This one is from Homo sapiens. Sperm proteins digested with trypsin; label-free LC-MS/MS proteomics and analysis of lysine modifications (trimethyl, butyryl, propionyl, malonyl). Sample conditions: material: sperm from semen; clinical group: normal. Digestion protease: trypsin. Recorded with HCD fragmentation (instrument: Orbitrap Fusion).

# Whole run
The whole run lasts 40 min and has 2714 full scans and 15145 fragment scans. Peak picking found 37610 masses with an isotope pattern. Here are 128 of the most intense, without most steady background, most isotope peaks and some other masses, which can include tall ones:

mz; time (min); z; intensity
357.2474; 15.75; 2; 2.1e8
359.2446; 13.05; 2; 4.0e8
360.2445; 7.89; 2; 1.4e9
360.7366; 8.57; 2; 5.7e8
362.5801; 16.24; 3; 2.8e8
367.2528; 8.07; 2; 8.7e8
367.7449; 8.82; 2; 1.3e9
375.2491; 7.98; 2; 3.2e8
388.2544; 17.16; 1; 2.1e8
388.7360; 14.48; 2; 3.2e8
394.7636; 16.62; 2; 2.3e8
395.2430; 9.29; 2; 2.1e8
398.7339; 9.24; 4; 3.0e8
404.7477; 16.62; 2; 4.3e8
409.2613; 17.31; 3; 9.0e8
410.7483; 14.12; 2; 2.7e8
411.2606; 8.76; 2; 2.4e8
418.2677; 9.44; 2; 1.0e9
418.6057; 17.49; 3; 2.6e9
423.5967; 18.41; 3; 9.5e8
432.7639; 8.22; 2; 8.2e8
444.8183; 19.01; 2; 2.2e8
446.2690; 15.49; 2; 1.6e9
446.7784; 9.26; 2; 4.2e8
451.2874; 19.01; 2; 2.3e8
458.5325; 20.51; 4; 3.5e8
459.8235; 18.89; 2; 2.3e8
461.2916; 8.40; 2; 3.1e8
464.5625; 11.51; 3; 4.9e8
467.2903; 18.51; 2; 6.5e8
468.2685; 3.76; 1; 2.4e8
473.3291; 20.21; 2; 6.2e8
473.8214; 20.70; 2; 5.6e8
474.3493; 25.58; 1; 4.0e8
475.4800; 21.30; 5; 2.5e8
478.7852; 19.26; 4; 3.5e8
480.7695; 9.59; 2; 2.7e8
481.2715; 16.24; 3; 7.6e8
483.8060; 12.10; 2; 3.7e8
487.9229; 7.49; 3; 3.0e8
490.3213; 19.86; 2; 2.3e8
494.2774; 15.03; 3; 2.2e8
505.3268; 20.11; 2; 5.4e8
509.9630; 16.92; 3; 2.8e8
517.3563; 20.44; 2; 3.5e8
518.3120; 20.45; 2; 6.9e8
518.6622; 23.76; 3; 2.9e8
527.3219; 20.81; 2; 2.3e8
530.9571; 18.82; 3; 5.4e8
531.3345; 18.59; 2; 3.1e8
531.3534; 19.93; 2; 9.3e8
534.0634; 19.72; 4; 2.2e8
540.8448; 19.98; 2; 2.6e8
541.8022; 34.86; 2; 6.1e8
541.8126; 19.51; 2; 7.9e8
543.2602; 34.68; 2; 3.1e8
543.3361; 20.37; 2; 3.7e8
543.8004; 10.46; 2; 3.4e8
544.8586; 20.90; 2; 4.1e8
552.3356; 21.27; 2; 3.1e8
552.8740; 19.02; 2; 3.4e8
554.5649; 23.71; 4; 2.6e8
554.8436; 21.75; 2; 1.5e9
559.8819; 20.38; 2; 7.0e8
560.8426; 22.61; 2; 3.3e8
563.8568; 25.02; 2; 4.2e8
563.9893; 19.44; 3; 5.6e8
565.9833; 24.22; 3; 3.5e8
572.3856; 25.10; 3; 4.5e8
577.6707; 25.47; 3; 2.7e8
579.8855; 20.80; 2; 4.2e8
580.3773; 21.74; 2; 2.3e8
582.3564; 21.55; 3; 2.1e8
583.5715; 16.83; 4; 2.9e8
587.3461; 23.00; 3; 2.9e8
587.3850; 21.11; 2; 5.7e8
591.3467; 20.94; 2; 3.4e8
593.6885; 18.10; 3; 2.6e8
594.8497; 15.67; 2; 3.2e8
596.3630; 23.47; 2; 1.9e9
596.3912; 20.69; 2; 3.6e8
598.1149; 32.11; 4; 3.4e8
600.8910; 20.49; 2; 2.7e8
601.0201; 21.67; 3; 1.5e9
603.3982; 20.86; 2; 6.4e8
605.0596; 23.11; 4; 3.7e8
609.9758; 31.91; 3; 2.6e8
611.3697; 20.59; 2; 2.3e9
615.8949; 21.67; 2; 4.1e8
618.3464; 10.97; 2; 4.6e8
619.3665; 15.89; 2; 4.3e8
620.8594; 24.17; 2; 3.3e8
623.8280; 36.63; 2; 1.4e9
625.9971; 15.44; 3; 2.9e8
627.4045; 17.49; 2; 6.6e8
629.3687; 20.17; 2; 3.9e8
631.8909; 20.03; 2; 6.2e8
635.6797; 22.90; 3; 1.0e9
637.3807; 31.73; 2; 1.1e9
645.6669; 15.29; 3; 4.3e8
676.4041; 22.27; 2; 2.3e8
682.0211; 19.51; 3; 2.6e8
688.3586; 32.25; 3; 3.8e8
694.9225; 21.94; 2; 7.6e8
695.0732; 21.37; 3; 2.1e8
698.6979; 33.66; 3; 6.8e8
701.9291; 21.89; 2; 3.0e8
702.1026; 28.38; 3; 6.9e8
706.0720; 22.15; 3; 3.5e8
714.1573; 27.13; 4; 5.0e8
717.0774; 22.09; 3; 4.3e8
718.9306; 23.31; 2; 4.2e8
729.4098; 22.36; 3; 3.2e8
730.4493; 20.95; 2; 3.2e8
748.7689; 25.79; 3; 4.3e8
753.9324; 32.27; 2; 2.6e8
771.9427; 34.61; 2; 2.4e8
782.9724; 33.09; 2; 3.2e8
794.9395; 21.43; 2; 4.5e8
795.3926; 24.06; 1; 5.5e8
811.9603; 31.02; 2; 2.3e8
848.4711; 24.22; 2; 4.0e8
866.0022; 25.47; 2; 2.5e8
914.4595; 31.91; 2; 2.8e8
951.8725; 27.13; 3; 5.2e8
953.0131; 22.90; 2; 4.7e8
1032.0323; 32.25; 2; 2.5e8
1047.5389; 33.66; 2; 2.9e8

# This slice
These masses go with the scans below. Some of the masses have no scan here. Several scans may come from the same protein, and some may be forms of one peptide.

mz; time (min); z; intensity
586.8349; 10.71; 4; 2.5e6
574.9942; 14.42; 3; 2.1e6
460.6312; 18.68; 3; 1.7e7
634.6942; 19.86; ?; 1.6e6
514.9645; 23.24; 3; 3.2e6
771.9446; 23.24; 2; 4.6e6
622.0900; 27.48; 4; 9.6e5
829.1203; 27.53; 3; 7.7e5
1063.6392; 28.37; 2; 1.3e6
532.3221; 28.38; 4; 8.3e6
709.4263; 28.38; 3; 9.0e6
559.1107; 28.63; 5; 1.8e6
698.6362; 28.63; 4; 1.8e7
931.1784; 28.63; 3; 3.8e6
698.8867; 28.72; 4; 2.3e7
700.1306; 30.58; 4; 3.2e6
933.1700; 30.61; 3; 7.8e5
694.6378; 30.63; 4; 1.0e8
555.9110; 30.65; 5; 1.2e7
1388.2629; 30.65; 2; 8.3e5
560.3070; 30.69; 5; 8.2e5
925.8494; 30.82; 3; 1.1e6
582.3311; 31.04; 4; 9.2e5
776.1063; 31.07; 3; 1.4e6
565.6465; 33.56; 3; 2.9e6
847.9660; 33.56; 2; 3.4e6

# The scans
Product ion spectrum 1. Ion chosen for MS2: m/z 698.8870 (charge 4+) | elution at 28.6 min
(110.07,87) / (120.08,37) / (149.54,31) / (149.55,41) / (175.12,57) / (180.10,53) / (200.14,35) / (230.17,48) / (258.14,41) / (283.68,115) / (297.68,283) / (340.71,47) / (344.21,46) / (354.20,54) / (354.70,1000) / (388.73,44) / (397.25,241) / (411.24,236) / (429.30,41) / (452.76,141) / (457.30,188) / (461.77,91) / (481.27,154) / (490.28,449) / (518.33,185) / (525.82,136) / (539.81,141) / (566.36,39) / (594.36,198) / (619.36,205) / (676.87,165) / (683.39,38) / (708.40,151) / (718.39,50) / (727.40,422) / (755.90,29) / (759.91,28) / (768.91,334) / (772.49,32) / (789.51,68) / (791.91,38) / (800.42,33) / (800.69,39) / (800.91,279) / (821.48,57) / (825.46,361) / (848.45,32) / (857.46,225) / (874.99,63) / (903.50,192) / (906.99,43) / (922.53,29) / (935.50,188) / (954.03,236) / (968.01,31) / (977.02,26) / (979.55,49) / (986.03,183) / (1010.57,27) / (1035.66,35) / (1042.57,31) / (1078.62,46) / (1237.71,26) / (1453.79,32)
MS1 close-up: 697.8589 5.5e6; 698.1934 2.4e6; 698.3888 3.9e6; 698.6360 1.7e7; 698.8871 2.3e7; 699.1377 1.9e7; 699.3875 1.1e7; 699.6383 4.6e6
Candidate: (+229.16)-NLHNITGVLM(+15.99)TDSDFVSAVK(+229.16)R picked at isotope +1 (99%)
Protein: A-kinase anchor protein 4 (AKAP4, Q5JQC9)
Matched peaks:
- 175.12: y1 +R
- 789.51: y5
- 1035.66: y7 +FV
- 518.33: y7^2
- 1237.71: y9 +SD
- 619.36: y9^2
- 676.87: y10^2 +D
- 1453.79: y11 +T
- 727.40: y11^2
- 800.91: y12^2 +M(+15.99)
- 857.46: y13^2 +L
- 906.99: y14^2 +V
- 935.50: y15^2 +G
- 986.03: y16^2 +T
- 1042.57: y17^2 +I
- 344.21: b1 +(+229.16)-N
- 457.30: b2 +L
- 594.36: b3 +H
- 297.68: b3^2
- 708.40: b4 +N
- 354.70: b4^2
- 821.48: b5 +I
- 411.24: b5^2
- 922.53: b6 +T
- 461.77: b6^2
- 979.55: b7 +G
- 490.28: b7^2
- 1078.62: b8 +V
- 539.81: b8^2
- 772.49: y5-NH3
- 718.39: y11-H2O^2
- 768.91: y12-CH4SO^2
- 791.91: y12-H2O^2
- 825.46: y13-CH4SO^2
- 848.45: y13-H2O^2
- 874.99: y14-CH4SO^2
- 903.50: y15-CH4SO^2
- 954.03: y16-CH4SO^2
- 977.02: y16-H2O^2
- 1010.57: y17-CH4SO^2
- 452.76: b6-H2O^2
- 481.27: b7-H2O^2
- 429.30: a2
- 566.36: a3
- 258.14: internal TGV
- 110.07: Imm-H
- 120.08: Imm-F
- 230.17: intact tag

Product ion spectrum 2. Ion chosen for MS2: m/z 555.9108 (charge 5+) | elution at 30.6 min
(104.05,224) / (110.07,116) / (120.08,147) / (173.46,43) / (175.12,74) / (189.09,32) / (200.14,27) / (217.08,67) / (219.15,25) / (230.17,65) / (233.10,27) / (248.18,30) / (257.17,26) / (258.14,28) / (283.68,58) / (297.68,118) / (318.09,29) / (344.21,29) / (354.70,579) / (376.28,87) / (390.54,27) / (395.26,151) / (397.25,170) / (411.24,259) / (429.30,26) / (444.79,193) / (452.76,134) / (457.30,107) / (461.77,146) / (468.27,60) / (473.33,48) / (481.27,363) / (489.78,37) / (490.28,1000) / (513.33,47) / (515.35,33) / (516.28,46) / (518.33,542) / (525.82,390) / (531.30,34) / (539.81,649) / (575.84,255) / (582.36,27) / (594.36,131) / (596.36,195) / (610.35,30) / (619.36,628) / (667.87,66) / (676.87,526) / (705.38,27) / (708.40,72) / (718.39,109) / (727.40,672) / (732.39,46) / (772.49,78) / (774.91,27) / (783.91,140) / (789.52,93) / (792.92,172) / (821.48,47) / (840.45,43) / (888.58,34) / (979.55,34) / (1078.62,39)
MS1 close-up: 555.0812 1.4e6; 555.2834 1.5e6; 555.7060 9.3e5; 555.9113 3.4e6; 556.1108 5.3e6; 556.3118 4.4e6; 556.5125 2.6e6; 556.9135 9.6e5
Candidate: (+229.16)-NLHNITGVLMTDSDFVSAVK(+229.16)R (99%)
Protein: A-kinase anchor protein 4 (AKAP4, Q5JQC9)
Matched peaks:
- 175.12: y1 +R
- 789.52: y5
- 395.26: y5^2
- 888.58: y6 +V
- 444.79: y6^2
- 518.33: y7^2 +F
- 575.84: y8^2 +D
- 619.36: y9^2 +S
- 676.87: y10^2 +D
- 727.40: y11^2 +T
- 792.92: y12^2 +M
- 344.21: b1 +(+229.16)-N
- 457.30: b2 +L
- 594.36: b3 +H
- 297.68: b3^2
- 708.40: b4 +N
- 354.70: b4^2
- 821.48: b5 +I
- 411.24: b5^2
- 461.77: b6^2 +T
- 979.55: b7 +G
- 490.28: b7^2
- 1078.62: b8 +V
- 539.81: b8^2
- 596.36: b9^2 +L
- 515.35: y2-NH3
- 772.49: y5-NH3
- 610.35: y9-H2O^2
- 667.87: y10-H2O^2
- 718.39: y11-H2O^2
- 783.91: y12-H2O^2
- 840.45: y13-H2O^2
- 452.76: b6-H2O^2
- 481.27: b7-H2O^2
- 531.30: b8-NH3^2
- 429.30: a2
- 189.09: internal TD-CO
- 217.08: internal TD
- 233.10: internal MT
- 258.14: internal TGV
- 318.09: internal DSD
- 104.05: Imm-M
- 110.07: Imm-H
- 120.08: Imm-F
- 230.17: intact tag

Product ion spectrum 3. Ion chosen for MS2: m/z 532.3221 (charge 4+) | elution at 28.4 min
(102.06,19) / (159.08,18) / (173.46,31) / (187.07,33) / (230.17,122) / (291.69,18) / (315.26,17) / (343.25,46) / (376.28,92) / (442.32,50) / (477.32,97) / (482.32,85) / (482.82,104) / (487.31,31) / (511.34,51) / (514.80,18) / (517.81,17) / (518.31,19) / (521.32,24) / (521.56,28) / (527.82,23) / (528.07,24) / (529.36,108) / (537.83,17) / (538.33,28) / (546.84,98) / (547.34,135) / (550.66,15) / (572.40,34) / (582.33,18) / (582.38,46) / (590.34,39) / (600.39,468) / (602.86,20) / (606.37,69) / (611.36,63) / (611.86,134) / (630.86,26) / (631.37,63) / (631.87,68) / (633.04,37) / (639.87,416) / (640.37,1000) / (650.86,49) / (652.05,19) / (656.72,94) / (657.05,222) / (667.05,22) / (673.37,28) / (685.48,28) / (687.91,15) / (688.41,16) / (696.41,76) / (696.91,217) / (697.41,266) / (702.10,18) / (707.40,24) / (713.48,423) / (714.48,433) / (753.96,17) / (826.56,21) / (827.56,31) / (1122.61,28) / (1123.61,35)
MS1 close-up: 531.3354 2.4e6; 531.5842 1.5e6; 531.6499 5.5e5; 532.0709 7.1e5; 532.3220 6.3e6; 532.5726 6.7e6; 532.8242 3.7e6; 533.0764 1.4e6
Candidate: (+229.16)-LVSALIGEEK(+229.16)ETK(+229.16) plus a sodium ion in place of a proton (+21.982 Da), site not determined (90%)
Protein: A-kinase anchor protein 4 (AKAP4, Q5JQC9)
Matched peaks:
- 376.28: y1 +K(+229.16)
- 477.32: y2 +T
- 606.37: y3 +E
- 482.32: y4^2 +K(+229.16)
- 546.84: y5^2 +E
- 650.86: y7^2 +GE(+21.98)
- 707.40: y8^2 +I
- 343.25: b1 +(+229.16)-L
- 442.32: b2 +V
- 529.36: b3 +S
- 600.39: b4 +A
- 713.48: b5 +L
- 826.56: b6 +I
- 537.83: y5-H2O^2
- 511.34: b3-H2O
- 582.38: b4-H2O
- 315.26: a1
- 572.40: a4
- 685.48: a5
- 527.82: precursor-H2O^4
- 528.07: precursor-NH3^4
- 102.06: Imm-E
- 230.17: intact tag

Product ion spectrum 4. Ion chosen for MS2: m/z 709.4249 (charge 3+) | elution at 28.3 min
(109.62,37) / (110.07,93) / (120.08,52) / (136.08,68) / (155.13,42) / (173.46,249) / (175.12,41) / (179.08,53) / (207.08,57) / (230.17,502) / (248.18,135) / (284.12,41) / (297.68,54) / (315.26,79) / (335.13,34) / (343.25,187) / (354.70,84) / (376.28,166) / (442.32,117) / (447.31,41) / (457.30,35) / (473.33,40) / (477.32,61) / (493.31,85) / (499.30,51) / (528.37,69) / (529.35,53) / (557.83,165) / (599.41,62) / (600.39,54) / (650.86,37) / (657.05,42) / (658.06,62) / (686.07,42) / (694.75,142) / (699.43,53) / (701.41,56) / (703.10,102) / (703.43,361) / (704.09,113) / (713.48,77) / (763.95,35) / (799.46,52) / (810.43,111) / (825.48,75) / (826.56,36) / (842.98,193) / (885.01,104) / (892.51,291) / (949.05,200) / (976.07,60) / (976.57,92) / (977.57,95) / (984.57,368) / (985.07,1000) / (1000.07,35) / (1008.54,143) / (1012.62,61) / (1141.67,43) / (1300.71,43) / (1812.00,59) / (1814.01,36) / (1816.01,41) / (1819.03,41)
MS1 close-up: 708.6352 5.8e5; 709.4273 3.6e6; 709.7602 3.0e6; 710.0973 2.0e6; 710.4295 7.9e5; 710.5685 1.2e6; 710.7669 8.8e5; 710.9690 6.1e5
Candidate: unidentified

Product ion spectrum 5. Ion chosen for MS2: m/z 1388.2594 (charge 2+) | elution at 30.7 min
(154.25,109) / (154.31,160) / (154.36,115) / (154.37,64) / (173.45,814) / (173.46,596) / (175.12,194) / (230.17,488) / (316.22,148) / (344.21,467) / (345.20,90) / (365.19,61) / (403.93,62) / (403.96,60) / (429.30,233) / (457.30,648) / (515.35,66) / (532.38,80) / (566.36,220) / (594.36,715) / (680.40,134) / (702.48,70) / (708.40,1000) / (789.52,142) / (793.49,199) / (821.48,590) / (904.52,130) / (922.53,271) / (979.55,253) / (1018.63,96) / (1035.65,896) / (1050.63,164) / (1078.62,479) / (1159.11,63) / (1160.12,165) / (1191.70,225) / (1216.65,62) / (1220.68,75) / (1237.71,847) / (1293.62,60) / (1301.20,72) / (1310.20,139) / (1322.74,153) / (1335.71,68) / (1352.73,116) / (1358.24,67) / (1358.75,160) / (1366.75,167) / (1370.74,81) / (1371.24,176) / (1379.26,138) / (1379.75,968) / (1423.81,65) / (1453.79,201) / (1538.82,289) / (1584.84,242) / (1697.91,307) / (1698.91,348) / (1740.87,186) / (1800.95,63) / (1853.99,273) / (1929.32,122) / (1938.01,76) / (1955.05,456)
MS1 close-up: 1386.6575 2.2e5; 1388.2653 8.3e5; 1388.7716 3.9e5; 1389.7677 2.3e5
Same neutral mass as scan 2, in a different charge state and at about the same time. The peaks in common include scan 2's b2, b3, b4, b5, b7, b8, y1 and y5.
Candidate: (+229.16)-NLHNITGVLMTDSDFVSAVK(+229.16)R (90%)
Protein: A-kinase anchor protein 4 (AKAP4, Q5JQC9)
Matched peaks:
- 175.12: y1 +R
- 532.38: y2 +K(+229.16)
- 702.48: y4 +AV
- 789.52: y5 +S
- 1035.65: y7 +FV
- 1237.71: y9 +SD
- 1352.73: y10 +D
- 1453.79: y11 +T
- 1584.84: y12 +M
- 1697.91: y13 +L
- 1853.99: y15 +GV
- 1955.05: y16 +T
- 1160.12: y19^2 +HNI
- 1216.65: y20^2 +L
- 344.21: b1 +(+229.16)-N
- 457.30: b2 +L
- 594.36: b3 +H
- 708.40: b4 +N
- 821.48: b5 +I
- 922.53: b6 +T
- 979.55: b7 +G
- 1078.62: b8 +V
- 1191.70: b9 +L
- 1322.74: b10 +M
- 1538.82: b12 +TD
- 1740.87: b14 +SD
- 1301.20: b20^2
- 515.35: y2-NH3
- 1018.63: y7-NH3
- 1220.68: y9-NH3
- 1335.71: y10-NH3
- 1938.01: y16-NH3
- 904.52: b6-H2O
- 316.22: a1
- 429.30: a2
- 566.36: a3
- 680.40: a4
- 793.49: a5
- 1050.63: a8
- 1379.26: precursor-H2O^2
- 1379.75: precursor-NH3^2
- 365.19: internal LHN
- 230.17: intact tag
- 1698.91: y13+i

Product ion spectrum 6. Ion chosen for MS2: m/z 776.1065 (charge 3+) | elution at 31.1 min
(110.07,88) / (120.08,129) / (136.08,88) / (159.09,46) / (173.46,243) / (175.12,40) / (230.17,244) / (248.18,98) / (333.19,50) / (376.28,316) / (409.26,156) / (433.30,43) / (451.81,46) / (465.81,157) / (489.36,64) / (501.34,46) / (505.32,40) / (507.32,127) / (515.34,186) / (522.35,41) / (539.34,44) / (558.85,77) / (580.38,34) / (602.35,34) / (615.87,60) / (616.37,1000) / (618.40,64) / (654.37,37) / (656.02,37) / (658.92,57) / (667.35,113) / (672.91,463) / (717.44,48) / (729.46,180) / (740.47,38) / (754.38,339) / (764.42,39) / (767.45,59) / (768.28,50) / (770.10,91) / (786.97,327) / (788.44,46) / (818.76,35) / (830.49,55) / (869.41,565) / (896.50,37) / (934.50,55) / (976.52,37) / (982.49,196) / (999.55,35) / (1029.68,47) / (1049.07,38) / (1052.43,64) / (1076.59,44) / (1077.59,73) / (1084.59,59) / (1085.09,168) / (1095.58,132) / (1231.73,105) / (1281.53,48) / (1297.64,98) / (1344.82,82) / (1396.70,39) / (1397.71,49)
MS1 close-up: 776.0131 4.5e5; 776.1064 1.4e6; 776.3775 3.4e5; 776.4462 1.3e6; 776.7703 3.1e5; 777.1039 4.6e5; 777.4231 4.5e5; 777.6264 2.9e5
Candidate: (+229.16)-TK(+229.16)EIVSDLIDSC(+57.02)MK(+229.16) (99%)
Protein: A-kinase anchor protein 4 (AKAP4, Q5JQC9)
Matched peaks:
- 376.28: y1 +K(+229.16)
- 507.32: y2 +M
- 667.35: y3 +C(+57.02)
- 754.38: y4 +S
- 869.41: y5 +D
- 982.49: y6 +I
- 1095.58: y7 +L
- 1297.64: y9 +SD
- 1396.70: y10 +V
- 409.26: b3^2 +(+229.16)-TK(+229.16)E
- 465.81: b4^2 +I
- 1029.68: b5 +V
- 515.34: b5^2
- 558.85: b6^2 +S
- 1231.73: b7 +D
- 616.37: b7^2
- 1344.82: b8 +L
- 672.91: b8^2
- 729.46: b9^2 +I
- 786.97: b10^2 +D
- 830.49: b11^2 +S
- 770.10: precursor-H2O^3
- 230.17: intact tag
- 1397.71: y10+i

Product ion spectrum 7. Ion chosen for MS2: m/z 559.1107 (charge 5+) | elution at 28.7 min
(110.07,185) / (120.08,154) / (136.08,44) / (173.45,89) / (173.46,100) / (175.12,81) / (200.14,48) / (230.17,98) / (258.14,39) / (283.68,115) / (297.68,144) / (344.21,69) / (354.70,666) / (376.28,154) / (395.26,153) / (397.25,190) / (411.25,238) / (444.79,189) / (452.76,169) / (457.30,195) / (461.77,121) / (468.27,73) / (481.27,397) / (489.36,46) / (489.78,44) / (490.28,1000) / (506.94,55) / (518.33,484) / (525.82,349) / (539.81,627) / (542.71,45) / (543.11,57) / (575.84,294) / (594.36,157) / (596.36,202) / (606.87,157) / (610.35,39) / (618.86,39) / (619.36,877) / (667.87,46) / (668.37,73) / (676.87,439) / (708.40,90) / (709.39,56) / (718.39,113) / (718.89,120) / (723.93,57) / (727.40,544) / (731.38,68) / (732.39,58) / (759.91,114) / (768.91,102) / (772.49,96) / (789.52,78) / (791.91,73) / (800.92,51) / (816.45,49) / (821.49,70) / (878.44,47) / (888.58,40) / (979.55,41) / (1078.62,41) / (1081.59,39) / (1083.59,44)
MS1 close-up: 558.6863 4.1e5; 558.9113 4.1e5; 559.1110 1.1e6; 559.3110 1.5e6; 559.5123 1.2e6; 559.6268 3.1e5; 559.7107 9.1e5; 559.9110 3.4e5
Compared with scan 2, the neutral mass is about 16.00 Da heavier. Recurring here: scan 2's y5^2, y6, y6^2, y7^2, y8^2, y9^2, y10^2 and y11^2. Shifted by that mass, divided by the ion's charge: scan 2's y12^2 to 800.92.
Candidate: (+229.16)-NLHNITGVLM(+15.99)TDSDFVSAVK(+229.16)R (99%)
Protein: A-kinase anchor protein 4 (AKAP4, Q5JQC9)
Matched peaks:
- 175.12: y1 +R
- 789.52: y5
- 395.26: y5^2
- 888.58: y6 +V
- 444.79: y6^2
- 518.33: y7^2 +F
- 575.84: y8^2 +D
- 619.36: y9^2 +S
- 676.87: y10^2 +D
- 727.40: y11^2 +T
- 800.92: y12^2 +M(+15.99)
- 344.21: b1 +(+229.16)-N
- 457.30: b2 +L
- 594.36: b3 +H
- 297.68: b3^2
- 708.40: b4 +N
- 354.70: b4^2
- 821.49: b5 +I
- 411.25: b5^2
- 461.77: b6^2 +T
- 979.55: b7 +G
- 490.28: b7^2
- 1078.62: b8 +V
- 539.81: b8^2
- 596.36: b9^2 +L
- 772.49: y5-NH3
- 610.35: y9-H2O^2
- 667.87: y10-H2O^2
- 718.39: y11-H2O^2
- 768.91: y12-CH4SO^2
- 791.91: y12-H2O^2
- 452.76: b6-H2O^2
- 481.27: b7-H2O^2
- 258.14: internal TGV
- 110.07: Imm-H
- 120.08: Imm-F
- 230.17: intact tag
- 668.37: y10-H2O^2+i
- 718.89: y11-H2O^2+i

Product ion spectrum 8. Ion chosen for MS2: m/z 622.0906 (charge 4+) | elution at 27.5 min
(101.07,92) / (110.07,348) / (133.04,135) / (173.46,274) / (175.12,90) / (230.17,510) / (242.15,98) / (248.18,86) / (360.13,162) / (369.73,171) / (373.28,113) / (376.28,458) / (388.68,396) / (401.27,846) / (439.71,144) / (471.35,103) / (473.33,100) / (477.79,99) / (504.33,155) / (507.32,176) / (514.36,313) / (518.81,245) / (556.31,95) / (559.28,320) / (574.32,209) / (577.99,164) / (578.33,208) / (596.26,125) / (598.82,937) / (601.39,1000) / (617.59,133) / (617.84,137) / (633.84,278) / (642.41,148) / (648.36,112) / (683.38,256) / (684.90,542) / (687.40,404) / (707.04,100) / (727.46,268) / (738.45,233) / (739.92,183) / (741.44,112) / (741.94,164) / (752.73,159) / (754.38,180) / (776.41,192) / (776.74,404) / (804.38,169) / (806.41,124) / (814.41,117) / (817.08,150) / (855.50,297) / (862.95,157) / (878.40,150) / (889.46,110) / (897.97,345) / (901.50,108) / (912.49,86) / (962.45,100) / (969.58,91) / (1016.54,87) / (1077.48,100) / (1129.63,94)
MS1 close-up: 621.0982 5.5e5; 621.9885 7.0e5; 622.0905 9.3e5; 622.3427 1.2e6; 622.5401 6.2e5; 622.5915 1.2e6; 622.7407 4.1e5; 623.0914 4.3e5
Against scan 6, the neutral mass is about 159.04 Da heavier. Shared peaks include that scan's y1, y2 and y4.
Candidate: (+229.16)-HTK(+229.16)EIVSDLIDSC(+57.02)MK(+229.16) with a sodium ion in place of a proton (+21.982 Da) (unlocalised) (90%)
Protein: A-kinase anchor protein 4 (AKAP4, Q5JQC9)
Matched peaks:
- 376.28: y1 +K(+229.16)
- 507.32: y2 +M
- 754.38: y4 +SC(+57.02)
- 559.28: y7^2 +LID(+21.98)
- 707.04: y14^3
- 477.79: b4^2
- 684.90: b8^2
- 741.44: b9^2 +L
- 577.99: b11^3 +ID(+21.98)
- 617.59: precursor-H2O^4
- 617.84: precursor-NH3^4
- 110.07: Imm-H
- 133.04: Imm-C(cam)
- 230.17: intact tag
- 578.33: b11^3+i
- 741.94: b9^2+i

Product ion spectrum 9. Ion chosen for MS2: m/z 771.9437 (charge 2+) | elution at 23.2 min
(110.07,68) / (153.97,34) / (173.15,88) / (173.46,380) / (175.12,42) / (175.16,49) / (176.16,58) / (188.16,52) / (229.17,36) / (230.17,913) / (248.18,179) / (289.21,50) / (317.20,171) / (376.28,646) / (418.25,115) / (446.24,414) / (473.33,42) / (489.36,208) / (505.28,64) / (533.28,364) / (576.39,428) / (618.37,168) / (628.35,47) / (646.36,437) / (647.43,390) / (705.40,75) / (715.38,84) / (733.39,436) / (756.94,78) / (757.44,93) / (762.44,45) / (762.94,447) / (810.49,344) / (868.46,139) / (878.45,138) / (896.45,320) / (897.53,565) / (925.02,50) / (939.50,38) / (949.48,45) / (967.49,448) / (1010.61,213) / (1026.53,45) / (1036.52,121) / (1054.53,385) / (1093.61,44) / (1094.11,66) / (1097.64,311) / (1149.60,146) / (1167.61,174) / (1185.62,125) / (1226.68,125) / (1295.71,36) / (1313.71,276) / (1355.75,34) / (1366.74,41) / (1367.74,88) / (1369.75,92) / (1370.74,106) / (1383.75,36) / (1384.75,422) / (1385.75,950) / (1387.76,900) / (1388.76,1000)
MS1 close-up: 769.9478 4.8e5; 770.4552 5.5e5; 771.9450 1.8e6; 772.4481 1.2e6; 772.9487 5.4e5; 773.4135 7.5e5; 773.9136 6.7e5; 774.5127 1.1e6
Candidate: (+229.16)-SQ(+0.98)SLSYASLK(+229.16) (99%)
Protein: A-kinase anchor protein 4 (AKAP4, Q5JQC9)
Matched peaks:
- 376.28: y1 +K(+229.16)
- 489.36: y2 +L
- 576.39: y3 +S
- 647.43: y4 +A
- 810.49: y5 +Y
- 897.53: y6 +S
- 1010.61: y7 +L
- 1097.64: y8 +S
- 1226.68: y9 +Q(+0.98)
- 317.20: b1 +(+229.16)-S
- 446.24: b2 +Q(+0.98)
- 533.28: b3 +S
- 646.36: b4 +L
- 733.39: b5 +S
- 896.45: b6 +Y
- 967.49: b7 +A
- 1054.53: b8 +S
- 1167.61: b9 +L
- 628.35: b4-H2O
- 715.38: b5-H2O
- 878.45: b6-H2O
- 949.48: b7-H2O
- 1036.52: b8-H2O
- 1149.60: b9-H2O
- 289.21: a1
- 418.25: a2
- 505.28: a3
- 618.37: a4
- 705.40: a5
- 868.46: a6
- 939.50: a7
- 1026.53: a8
- 762.94: precursor-H2O^2
- 230.17: intact tag

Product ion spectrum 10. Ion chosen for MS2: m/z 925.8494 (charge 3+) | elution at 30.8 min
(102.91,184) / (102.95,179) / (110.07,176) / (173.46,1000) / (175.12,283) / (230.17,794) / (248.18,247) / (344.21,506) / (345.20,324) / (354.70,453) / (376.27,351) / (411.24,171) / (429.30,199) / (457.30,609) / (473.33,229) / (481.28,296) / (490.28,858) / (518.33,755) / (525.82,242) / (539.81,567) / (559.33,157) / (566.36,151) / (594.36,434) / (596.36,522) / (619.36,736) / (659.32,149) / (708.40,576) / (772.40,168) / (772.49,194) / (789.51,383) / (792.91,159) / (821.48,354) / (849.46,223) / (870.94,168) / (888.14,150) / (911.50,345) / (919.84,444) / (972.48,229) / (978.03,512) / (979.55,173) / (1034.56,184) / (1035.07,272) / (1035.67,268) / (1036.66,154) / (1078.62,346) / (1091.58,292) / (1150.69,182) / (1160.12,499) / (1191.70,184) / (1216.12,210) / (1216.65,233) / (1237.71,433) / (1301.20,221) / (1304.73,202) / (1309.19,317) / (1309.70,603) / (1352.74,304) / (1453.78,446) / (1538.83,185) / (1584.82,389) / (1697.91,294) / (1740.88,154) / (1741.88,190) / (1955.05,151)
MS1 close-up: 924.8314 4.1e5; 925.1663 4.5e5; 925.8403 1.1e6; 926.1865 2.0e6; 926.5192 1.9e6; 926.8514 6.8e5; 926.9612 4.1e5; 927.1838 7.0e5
Same neutral mass as scan 2, in a different charge state and at about the same time. Recurring here: that scan's b8, b8^2, b9^2, y1, y5, y7^2, y9^2 and y12^2.
Candidate: (+229.16)-NLHNITGVLMTDSDFVSAVK(+229.16)R (99%)
Protein: A-kinase anchor protein 4 (AKAP4, Q5JQC9)
Matched peaks:
- 175.12: y1 +R
- 789.51: y5
- 518.33: y7^2 +FV
- 1150.69: y8 +D
- 1237.71: y9 +S
- 619.36: y9^2
- 1352.74: y10 +D
- 1453.78: y11 +T
- 1584.82: y12 +M
- 792.91: y12^2
- 1697.91: y13 +L
- 849.46: y13^2
- 1955.05: y16 +TGV
- 978.03: y16^2
- 1034.56: y17^2 +I
- 1091.58: y18^2 +N
- 1160.12: y19^2 +H
- 344.21: b1 +(+229.16)-N
- 457.30: b2 +L
- 594.36: b3 +H
- 708.40: b4 +N
- 354.70: b4^2
- 821.48: b5 +I
- 411.24: b5^2
- 979.55: b7 +TG
- 490.28: b7^2
- 1078.62: b8 +V
- 539.81: b8^2
- 1191.70: b9 +L
- 596.36: b9^2
- 1538.83: b12 +MTD
- 1740.88: b14 +SD
- 870.94: b14^2
- 772.49: y5-NH3
- 481.28: b7-H2O^2
- 1304.73: b10-H2O
- 429.30: a2
- 566.36: a3
- 919.84: precursor-H2O^3
- 110.07: Imm-H
- 230.17: intact tag
- 1035.07: y17^2+i
- 1741.88: b14+i

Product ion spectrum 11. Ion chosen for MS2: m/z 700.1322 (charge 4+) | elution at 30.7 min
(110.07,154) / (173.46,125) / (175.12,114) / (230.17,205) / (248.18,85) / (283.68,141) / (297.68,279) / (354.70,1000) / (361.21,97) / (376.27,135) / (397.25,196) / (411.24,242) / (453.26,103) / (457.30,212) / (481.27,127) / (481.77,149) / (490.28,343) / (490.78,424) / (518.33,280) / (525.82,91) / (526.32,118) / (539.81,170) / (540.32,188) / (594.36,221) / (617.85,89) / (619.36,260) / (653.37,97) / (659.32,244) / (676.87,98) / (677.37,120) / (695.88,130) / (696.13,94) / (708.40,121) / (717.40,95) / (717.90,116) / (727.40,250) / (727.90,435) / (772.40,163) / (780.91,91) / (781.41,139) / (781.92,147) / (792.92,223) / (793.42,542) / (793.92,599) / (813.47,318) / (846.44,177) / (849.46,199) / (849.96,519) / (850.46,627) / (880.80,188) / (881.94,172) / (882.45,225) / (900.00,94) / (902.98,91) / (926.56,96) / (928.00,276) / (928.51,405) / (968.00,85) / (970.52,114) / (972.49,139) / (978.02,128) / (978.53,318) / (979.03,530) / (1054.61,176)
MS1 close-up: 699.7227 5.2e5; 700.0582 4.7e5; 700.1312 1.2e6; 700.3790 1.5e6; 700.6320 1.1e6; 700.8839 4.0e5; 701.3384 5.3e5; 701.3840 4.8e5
Candidate: unassigned

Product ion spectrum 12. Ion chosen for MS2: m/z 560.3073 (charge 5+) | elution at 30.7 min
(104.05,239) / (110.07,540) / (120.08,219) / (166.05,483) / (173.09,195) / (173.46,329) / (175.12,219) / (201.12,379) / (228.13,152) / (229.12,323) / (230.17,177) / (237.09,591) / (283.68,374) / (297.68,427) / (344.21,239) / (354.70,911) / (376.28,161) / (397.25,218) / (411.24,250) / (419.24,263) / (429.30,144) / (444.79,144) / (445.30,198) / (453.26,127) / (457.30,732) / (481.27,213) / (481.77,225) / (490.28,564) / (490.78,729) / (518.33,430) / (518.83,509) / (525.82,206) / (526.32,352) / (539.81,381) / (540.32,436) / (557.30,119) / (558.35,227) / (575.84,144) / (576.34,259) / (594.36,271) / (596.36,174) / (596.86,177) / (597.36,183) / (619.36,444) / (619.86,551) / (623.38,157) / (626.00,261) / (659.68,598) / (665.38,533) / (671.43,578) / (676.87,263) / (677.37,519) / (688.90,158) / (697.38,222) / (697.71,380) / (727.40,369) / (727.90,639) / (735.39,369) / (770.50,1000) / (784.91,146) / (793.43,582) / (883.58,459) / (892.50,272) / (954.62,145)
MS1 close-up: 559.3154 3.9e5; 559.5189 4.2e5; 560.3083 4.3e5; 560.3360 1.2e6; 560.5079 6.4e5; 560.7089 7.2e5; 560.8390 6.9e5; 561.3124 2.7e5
Candidate: no reliable match

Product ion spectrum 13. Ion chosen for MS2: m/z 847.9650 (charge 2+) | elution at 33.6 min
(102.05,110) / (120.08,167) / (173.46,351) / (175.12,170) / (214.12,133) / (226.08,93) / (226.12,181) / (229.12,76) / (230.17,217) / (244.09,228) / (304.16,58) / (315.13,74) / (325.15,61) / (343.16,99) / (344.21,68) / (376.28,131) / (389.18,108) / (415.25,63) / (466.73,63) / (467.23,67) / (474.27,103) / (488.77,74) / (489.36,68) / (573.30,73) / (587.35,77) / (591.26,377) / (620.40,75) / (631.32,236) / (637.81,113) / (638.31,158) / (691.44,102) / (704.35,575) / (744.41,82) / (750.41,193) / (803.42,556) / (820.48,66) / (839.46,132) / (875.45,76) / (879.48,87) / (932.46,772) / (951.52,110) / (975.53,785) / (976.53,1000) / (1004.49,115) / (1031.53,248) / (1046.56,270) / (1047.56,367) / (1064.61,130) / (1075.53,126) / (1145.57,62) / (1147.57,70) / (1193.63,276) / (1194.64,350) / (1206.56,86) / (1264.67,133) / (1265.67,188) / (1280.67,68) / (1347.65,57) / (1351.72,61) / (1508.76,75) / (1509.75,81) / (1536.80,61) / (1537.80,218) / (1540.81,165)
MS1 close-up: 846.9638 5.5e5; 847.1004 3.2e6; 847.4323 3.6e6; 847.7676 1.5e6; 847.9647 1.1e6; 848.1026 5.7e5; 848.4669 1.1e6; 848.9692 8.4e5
Candidate: (+229.16)-NATDIMEAMLK(+229.16) (99%)
Protein: A-kinase anchor protein 4 (AKAP4, Q5JQC9)
Matched peaks:
- 376.28: y1 +K(+229.16)
- 489.36: y2 +L
- 620.40: y3 +M
- 691.44: y4 +A
- 820.48: y5 +E
- 951.52: y6 +M
- 1064.61: y7 +I
- 1280.67: y9 +TD
- 1351.72: y10 +A
- 344.21: b1 +(+229.16)-N
- 415.25: b2 +A
- 631.32: b4 +TD
- 744.41: b5 +I
- 875.45: b6 +M
- 1004.49: b7 +E
- 1075.53: b8 +A
- 1206.56: b9 +M
- 1047.56: y7-NH3
- 839.46: precursor-NH3^2
- 102.05: Imm-E
- 230.17: intact tag

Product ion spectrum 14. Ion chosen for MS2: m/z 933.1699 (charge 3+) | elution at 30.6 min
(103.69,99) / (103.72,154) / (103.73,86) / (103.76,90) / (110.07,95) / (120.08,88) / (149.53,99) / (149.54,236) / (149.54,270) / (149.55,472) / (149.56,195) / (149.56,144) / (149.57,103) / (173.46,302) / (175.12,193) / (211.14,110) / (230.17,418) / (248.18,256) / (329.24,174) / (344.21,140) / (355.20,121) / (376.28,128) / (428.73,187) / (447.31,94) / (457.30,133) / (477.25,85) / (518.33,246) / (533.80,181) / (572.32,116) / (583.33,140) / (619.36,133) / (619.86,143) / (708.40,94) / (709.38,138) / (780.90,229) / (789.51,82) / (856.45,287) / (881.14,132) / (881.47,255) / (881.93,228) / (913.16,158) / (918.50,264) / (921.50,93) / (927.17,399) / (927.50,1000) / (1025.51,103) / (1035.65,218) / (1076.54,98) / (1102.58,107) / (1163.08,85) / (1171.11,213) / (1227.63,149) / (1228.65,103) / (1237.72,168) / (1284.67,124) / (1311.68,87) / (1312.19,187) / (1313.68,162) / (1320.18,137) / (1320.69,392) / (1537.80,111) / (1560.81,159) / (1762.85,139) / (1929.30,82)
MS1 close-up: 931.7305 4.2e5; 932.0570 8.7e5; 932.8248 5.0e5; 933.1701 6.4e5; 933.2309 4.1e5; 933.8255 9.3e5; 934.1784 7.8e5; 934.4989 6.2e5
Candidate: (+229.16)-NLHNITGVLMTDSDFVSAVK(+229.16)R + a sodium ion in place of a proton (+21.982 Da) (site open) (40%); alternatively none of these (60%)
Protein: A-kinase anchor protein 4 (AKAP4, Q5JQC9), if the peptide is right
Matched peaks:
- 175.12: y1 +R
- 789.51: y5
- 1035.65: y7 +FV
- 518.33: y7^2
- 1237.72: y9 +SD
- 619.36: y9^2
- 1102.58: y18^2
- 1171.11: y19^2 +H
- 344.21: b1 +(+229.16)-N
- 457.30: b2 +L
- 708.40: b4 +HN
- 1560.81: b12
- 780.90: b12^2
- 1762.85: b14 +SD
- 881.93: b14^2
- 1312.19: b20^2
- 927.17: precursor-H2O^3
- 927.50: precursor-NH3^3
- 110.07: Imm-H
- 120.08: Imm-F
- 230.17: intact tag
- 619.86: y9^2+i

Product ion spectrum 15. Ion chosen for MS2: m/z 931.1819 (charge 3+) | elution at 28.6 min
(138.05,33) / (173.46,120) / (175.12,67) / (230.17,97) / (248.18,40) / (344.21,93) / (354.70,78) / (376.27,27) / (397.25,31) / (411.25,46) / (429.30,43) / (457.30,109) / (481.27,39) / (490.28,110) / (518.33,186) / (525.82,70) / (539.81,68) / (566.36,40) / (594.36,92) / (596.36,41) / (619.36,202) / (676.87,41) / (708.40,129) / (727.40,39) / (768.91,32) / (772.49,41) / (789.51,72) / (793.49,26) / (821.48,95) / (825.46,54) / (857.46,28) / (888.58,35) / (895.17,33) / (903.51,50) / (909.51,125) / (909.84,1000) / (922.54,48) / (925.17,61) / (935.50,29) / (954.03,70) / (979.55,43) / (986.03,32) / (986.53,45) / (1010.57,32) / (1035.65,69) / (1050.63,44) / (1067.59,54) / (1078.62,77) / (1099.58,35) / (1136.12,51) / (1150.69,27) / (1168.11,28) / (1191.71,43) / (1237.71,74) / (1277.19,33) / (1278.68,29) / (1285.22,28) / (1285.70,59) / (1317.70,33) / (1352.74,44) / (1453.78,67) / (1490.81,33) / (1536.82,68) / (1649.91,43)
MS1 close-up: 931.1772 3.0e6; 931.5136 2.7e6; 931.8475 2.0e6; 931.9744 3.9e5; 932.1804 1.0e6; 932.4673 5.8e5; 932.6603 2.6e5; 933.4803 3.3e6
The same neutral mass as scan 7, in a different charge state and at about the same time. The peaks in common include that scan's b9^2, y1, y5, y6, y7^2, y9^2, y10^2 and y11^2.
Candidate: (+229.16)-NLHNITGVLM(+15.99)TDSDFVSAVK(+229.16)R (99%)
Protein: A-kinase anchor protein 4 (AKAP4, Q5JQC9)
Matched peaks:
- 175.12: y1 +R
- 789.51: y5
- 888.58: y6 +V
- 1035.65: y7 +F
- 518.33: y7^2
- 1150.69: y8 +D
- 1237.71: y9 +S
- 619.36: y9^2
- 1352.74: y10 +D
- 676.87: y10^2
- 1453.78: y11 +T
- 727.40: y11^2
- 857.46: y13^2 +LM(+15.99)
- 935.50: y15^2 +GV
- 986.03: y16^2 +T
- 1099.58: y18^2 +NI
- 1168.11: y19^2 +H
- 344.21: b1 +(+229.16)-N
- 457.30: b2 +L
- 594.36: b3 +H
- 708.40: b4 +N
- 354.70: b4^2
- 821.48: b5 +I
- 411.25: b5^2
- 922.54: b6 +T
- 979.55: b7 +G
- 490.28: b7^2
- 1078.62: b8 +V
- 539.81: b8^2
- 1191.71: b9 +L
- 596.36: b9^2
- 772.49: y5-NH3
- 1536.82: y12-CH4SO
- 1649.91: y13-CH4SO
- 825.46: y13-CH4SO^2
- 903.51: y15-CH4SO^2
- 954.03: y16-CH4SO^2
- 1067.59: y18-CH4SO^2
- 1136.12: y19-CH4SO^2
- 481.27: b7-H2O^2
- 1490.81: b12-CH4SO
- 768.91: b12-H2O^2
- 429.30: a2
- 566.36: a3
- 793.49: a5
- 1050.63: a8
- 909.84: precursor-CH4SO^3
- 925.17: precursor-H2O^3
- 230.17: intact tag
- 986.53: y16^2+i

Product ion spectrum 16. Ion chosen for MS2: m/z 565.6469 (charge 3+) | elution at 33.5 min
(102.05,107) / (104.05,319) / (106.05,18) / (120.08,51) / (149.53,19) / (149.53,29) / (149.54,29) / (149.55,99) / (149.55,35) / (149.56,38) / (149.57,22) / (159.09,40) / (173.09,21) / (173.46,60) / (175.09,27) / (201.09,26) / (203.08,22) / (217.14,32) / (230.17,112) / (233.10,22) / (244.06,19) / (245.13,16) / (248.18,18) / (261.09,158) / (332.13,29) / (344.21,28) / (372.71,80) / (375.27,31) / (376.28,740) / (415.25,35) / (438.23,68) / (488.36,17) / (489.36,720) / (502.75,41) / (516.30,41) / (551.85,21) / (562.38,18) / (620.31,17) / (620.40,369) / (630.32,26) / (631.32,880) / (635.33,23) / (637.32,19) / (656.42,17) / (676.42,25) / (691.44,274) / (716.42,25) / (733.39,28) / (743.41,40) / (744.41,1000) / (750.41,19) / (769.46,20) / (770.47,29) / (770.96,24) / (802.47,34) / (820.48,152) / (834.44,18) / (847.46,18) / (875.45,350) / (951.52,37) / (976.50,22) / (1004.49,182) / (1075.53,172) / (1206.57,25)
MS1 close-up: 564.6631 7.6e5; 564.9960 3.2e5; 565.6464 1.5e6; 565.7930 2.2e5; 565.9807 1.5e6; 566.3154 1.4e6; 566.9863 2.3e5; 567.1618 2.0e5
The same neutral mass as scan 13, in a different charge state and at about the same time. Recurring here: that scan's b8, b9, y1, y2, y3, y4, y5 and y6.
Candidate: (+229.16)-NATDIMEAMLK(+229.16) (99%)
Protein: A-kinase anchor protein 4 (AKAP4, Q5JQC9)
Matched peaks:
- 376.28: y1 +K(+229.16)
- 489.36: y2 +L
- 620.40: y3 +M
- 691.44: y4 +A
- 820.48: y5 +E
- 951.52: y6 +M
- 344.21: b1 +(+229.16)-N
- 415.25: b2 +A
- 516.30: b3 +T
- 631.32: b4 +D
- 744.41: b5 +I
- 875.45: b6 +M
- 1004.49: b7 +E
- 1075.53: b8 +A
- 1206.57: b9 +M
- 802.47: y5-H2O
- 716.42: a5
- 847.46: a6
- 976.50: a7
- 173.09: internal AT
- 175.09: internal AM-CO
- 201.09: internal EA
- 203.08: internal AM
- 217.14: internal IM-CO
- 233.10: internal ME-CO
- 245.13: internal IM
- 261.09: internal ME
- 332.13: internal MEA
- 102.05: Imm-E
- 104.05: Imm-M
- 230.17: intact tag

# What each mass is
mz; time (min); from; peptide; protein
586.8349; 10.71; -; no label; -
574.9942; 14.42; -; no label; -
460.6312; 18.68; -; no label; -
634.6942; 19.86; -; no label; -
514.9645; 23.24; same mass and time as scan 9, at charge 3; (+229.16)-SQ(+0.98)SLSYASLK(+229.16); AKAP4
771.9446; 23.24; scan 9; (+229.16)-SQ(+0.98)SLSYASLK(+229.16); AKAP4
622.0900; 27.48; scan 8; (+229.16)-HTK(+229.16)EIVSDLIDSC(+57.02)MK(+229.16) with a sodium ion in place of a proton (+21.982 Da) (unlocalised); AKAP4
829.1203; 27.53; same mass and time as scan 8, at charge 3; (+229.16)-HTK(+229.16)EIVSDLIDSC(+57.02)MK(+229.16) with a sodium ion in place of a proton (+21.982 Da); the site is not settled; AKAP4
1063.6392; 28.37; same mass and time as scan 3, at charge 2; (+229.16)-LVSALIGEEK(+229.16)ETK(+229.16) plus a sodium ion in place of a proton (+21.982 Da), site not determined; AKAP4
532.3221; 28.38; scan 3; (+229.16)-LVSALIGEEK(+229.16)ETK(+229.16) with a sodium ion in place of a proton (+21.982 Da); the site is not settled; AKAP4
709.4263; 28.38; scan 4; no label; -
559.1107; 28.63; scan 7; (+229.16)-NLHNITGVLM(+15.99)TDSDFVSAVK(+229.16)R; AKAP4
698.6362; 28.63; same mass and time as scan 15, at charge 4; (+229.16)-NLHNITGVLM(+15.99)TDSDFVSAVK(+229.16)R; AKAP4
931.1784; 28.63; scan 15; (+229.16)-NLHNITGVLM(+15.99)TDSDFVSAVK(+229.16)R; AKAP4
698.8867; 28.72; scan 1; (+229.16)-NLHNITGVLM(+15.99)TDSDFVSAVK(+229.16)R picked at isotope +1; AKAP4
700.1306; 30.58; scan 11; no label; -
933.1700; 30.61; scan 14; (+229.16)-NLHNITGVLMTDSDFVSAVK(+229.16)R + a sodium ion in place of a proton (+21.982 Da) (site open) (only a guess); AKAP4, if the peptide is right
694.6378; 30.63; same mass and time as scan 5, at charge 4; (+229.16)-NLHNITGVLMTDSDFVSAVK(+229.16)R; AKAP4
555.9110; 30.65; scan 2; (+229.16)-NLHNITGVLMTDSDFVSAVK(+229.16)R; AKAP4
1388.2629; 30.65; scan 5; (+229.16)-NLHNITGVLMTDSDFVSAVK(+229.16)R; AKAP4
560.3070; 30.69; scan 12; no label; -
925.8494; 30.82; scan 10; (+229.16)-NLHNITGVLMTDSDFVSAVK(+229.16)R; AKAP4
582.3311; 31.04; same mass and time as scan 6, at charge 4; (+229.16)-TK(+229.16)EIVSDLIDSC(+57.02)MK(+229.16); AKAP4
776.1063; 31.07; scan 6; (+229.16)-TK(+229.16)EIVSDLIDSC(+57.02)MK(+229.16); AKAP4
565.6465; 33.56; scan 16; (+229.16)-NATDIMEAMLK(+229.16); AKAP4
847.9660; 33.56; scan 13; (+229.16)-NATDIMEAMLK(+229.16); AKAP4

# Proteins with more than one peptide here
- Scans 1, 2, 3, 5, 6, 7, 8, 9, 10, 13, 15 and 16: 6 peptides of A-kinase anchor protein 4 (AKAP4, Q5JQC9). These scans cover residues 374-409, 418-428 and 430-452 of its 854 residues. Scan 14 may belong here too.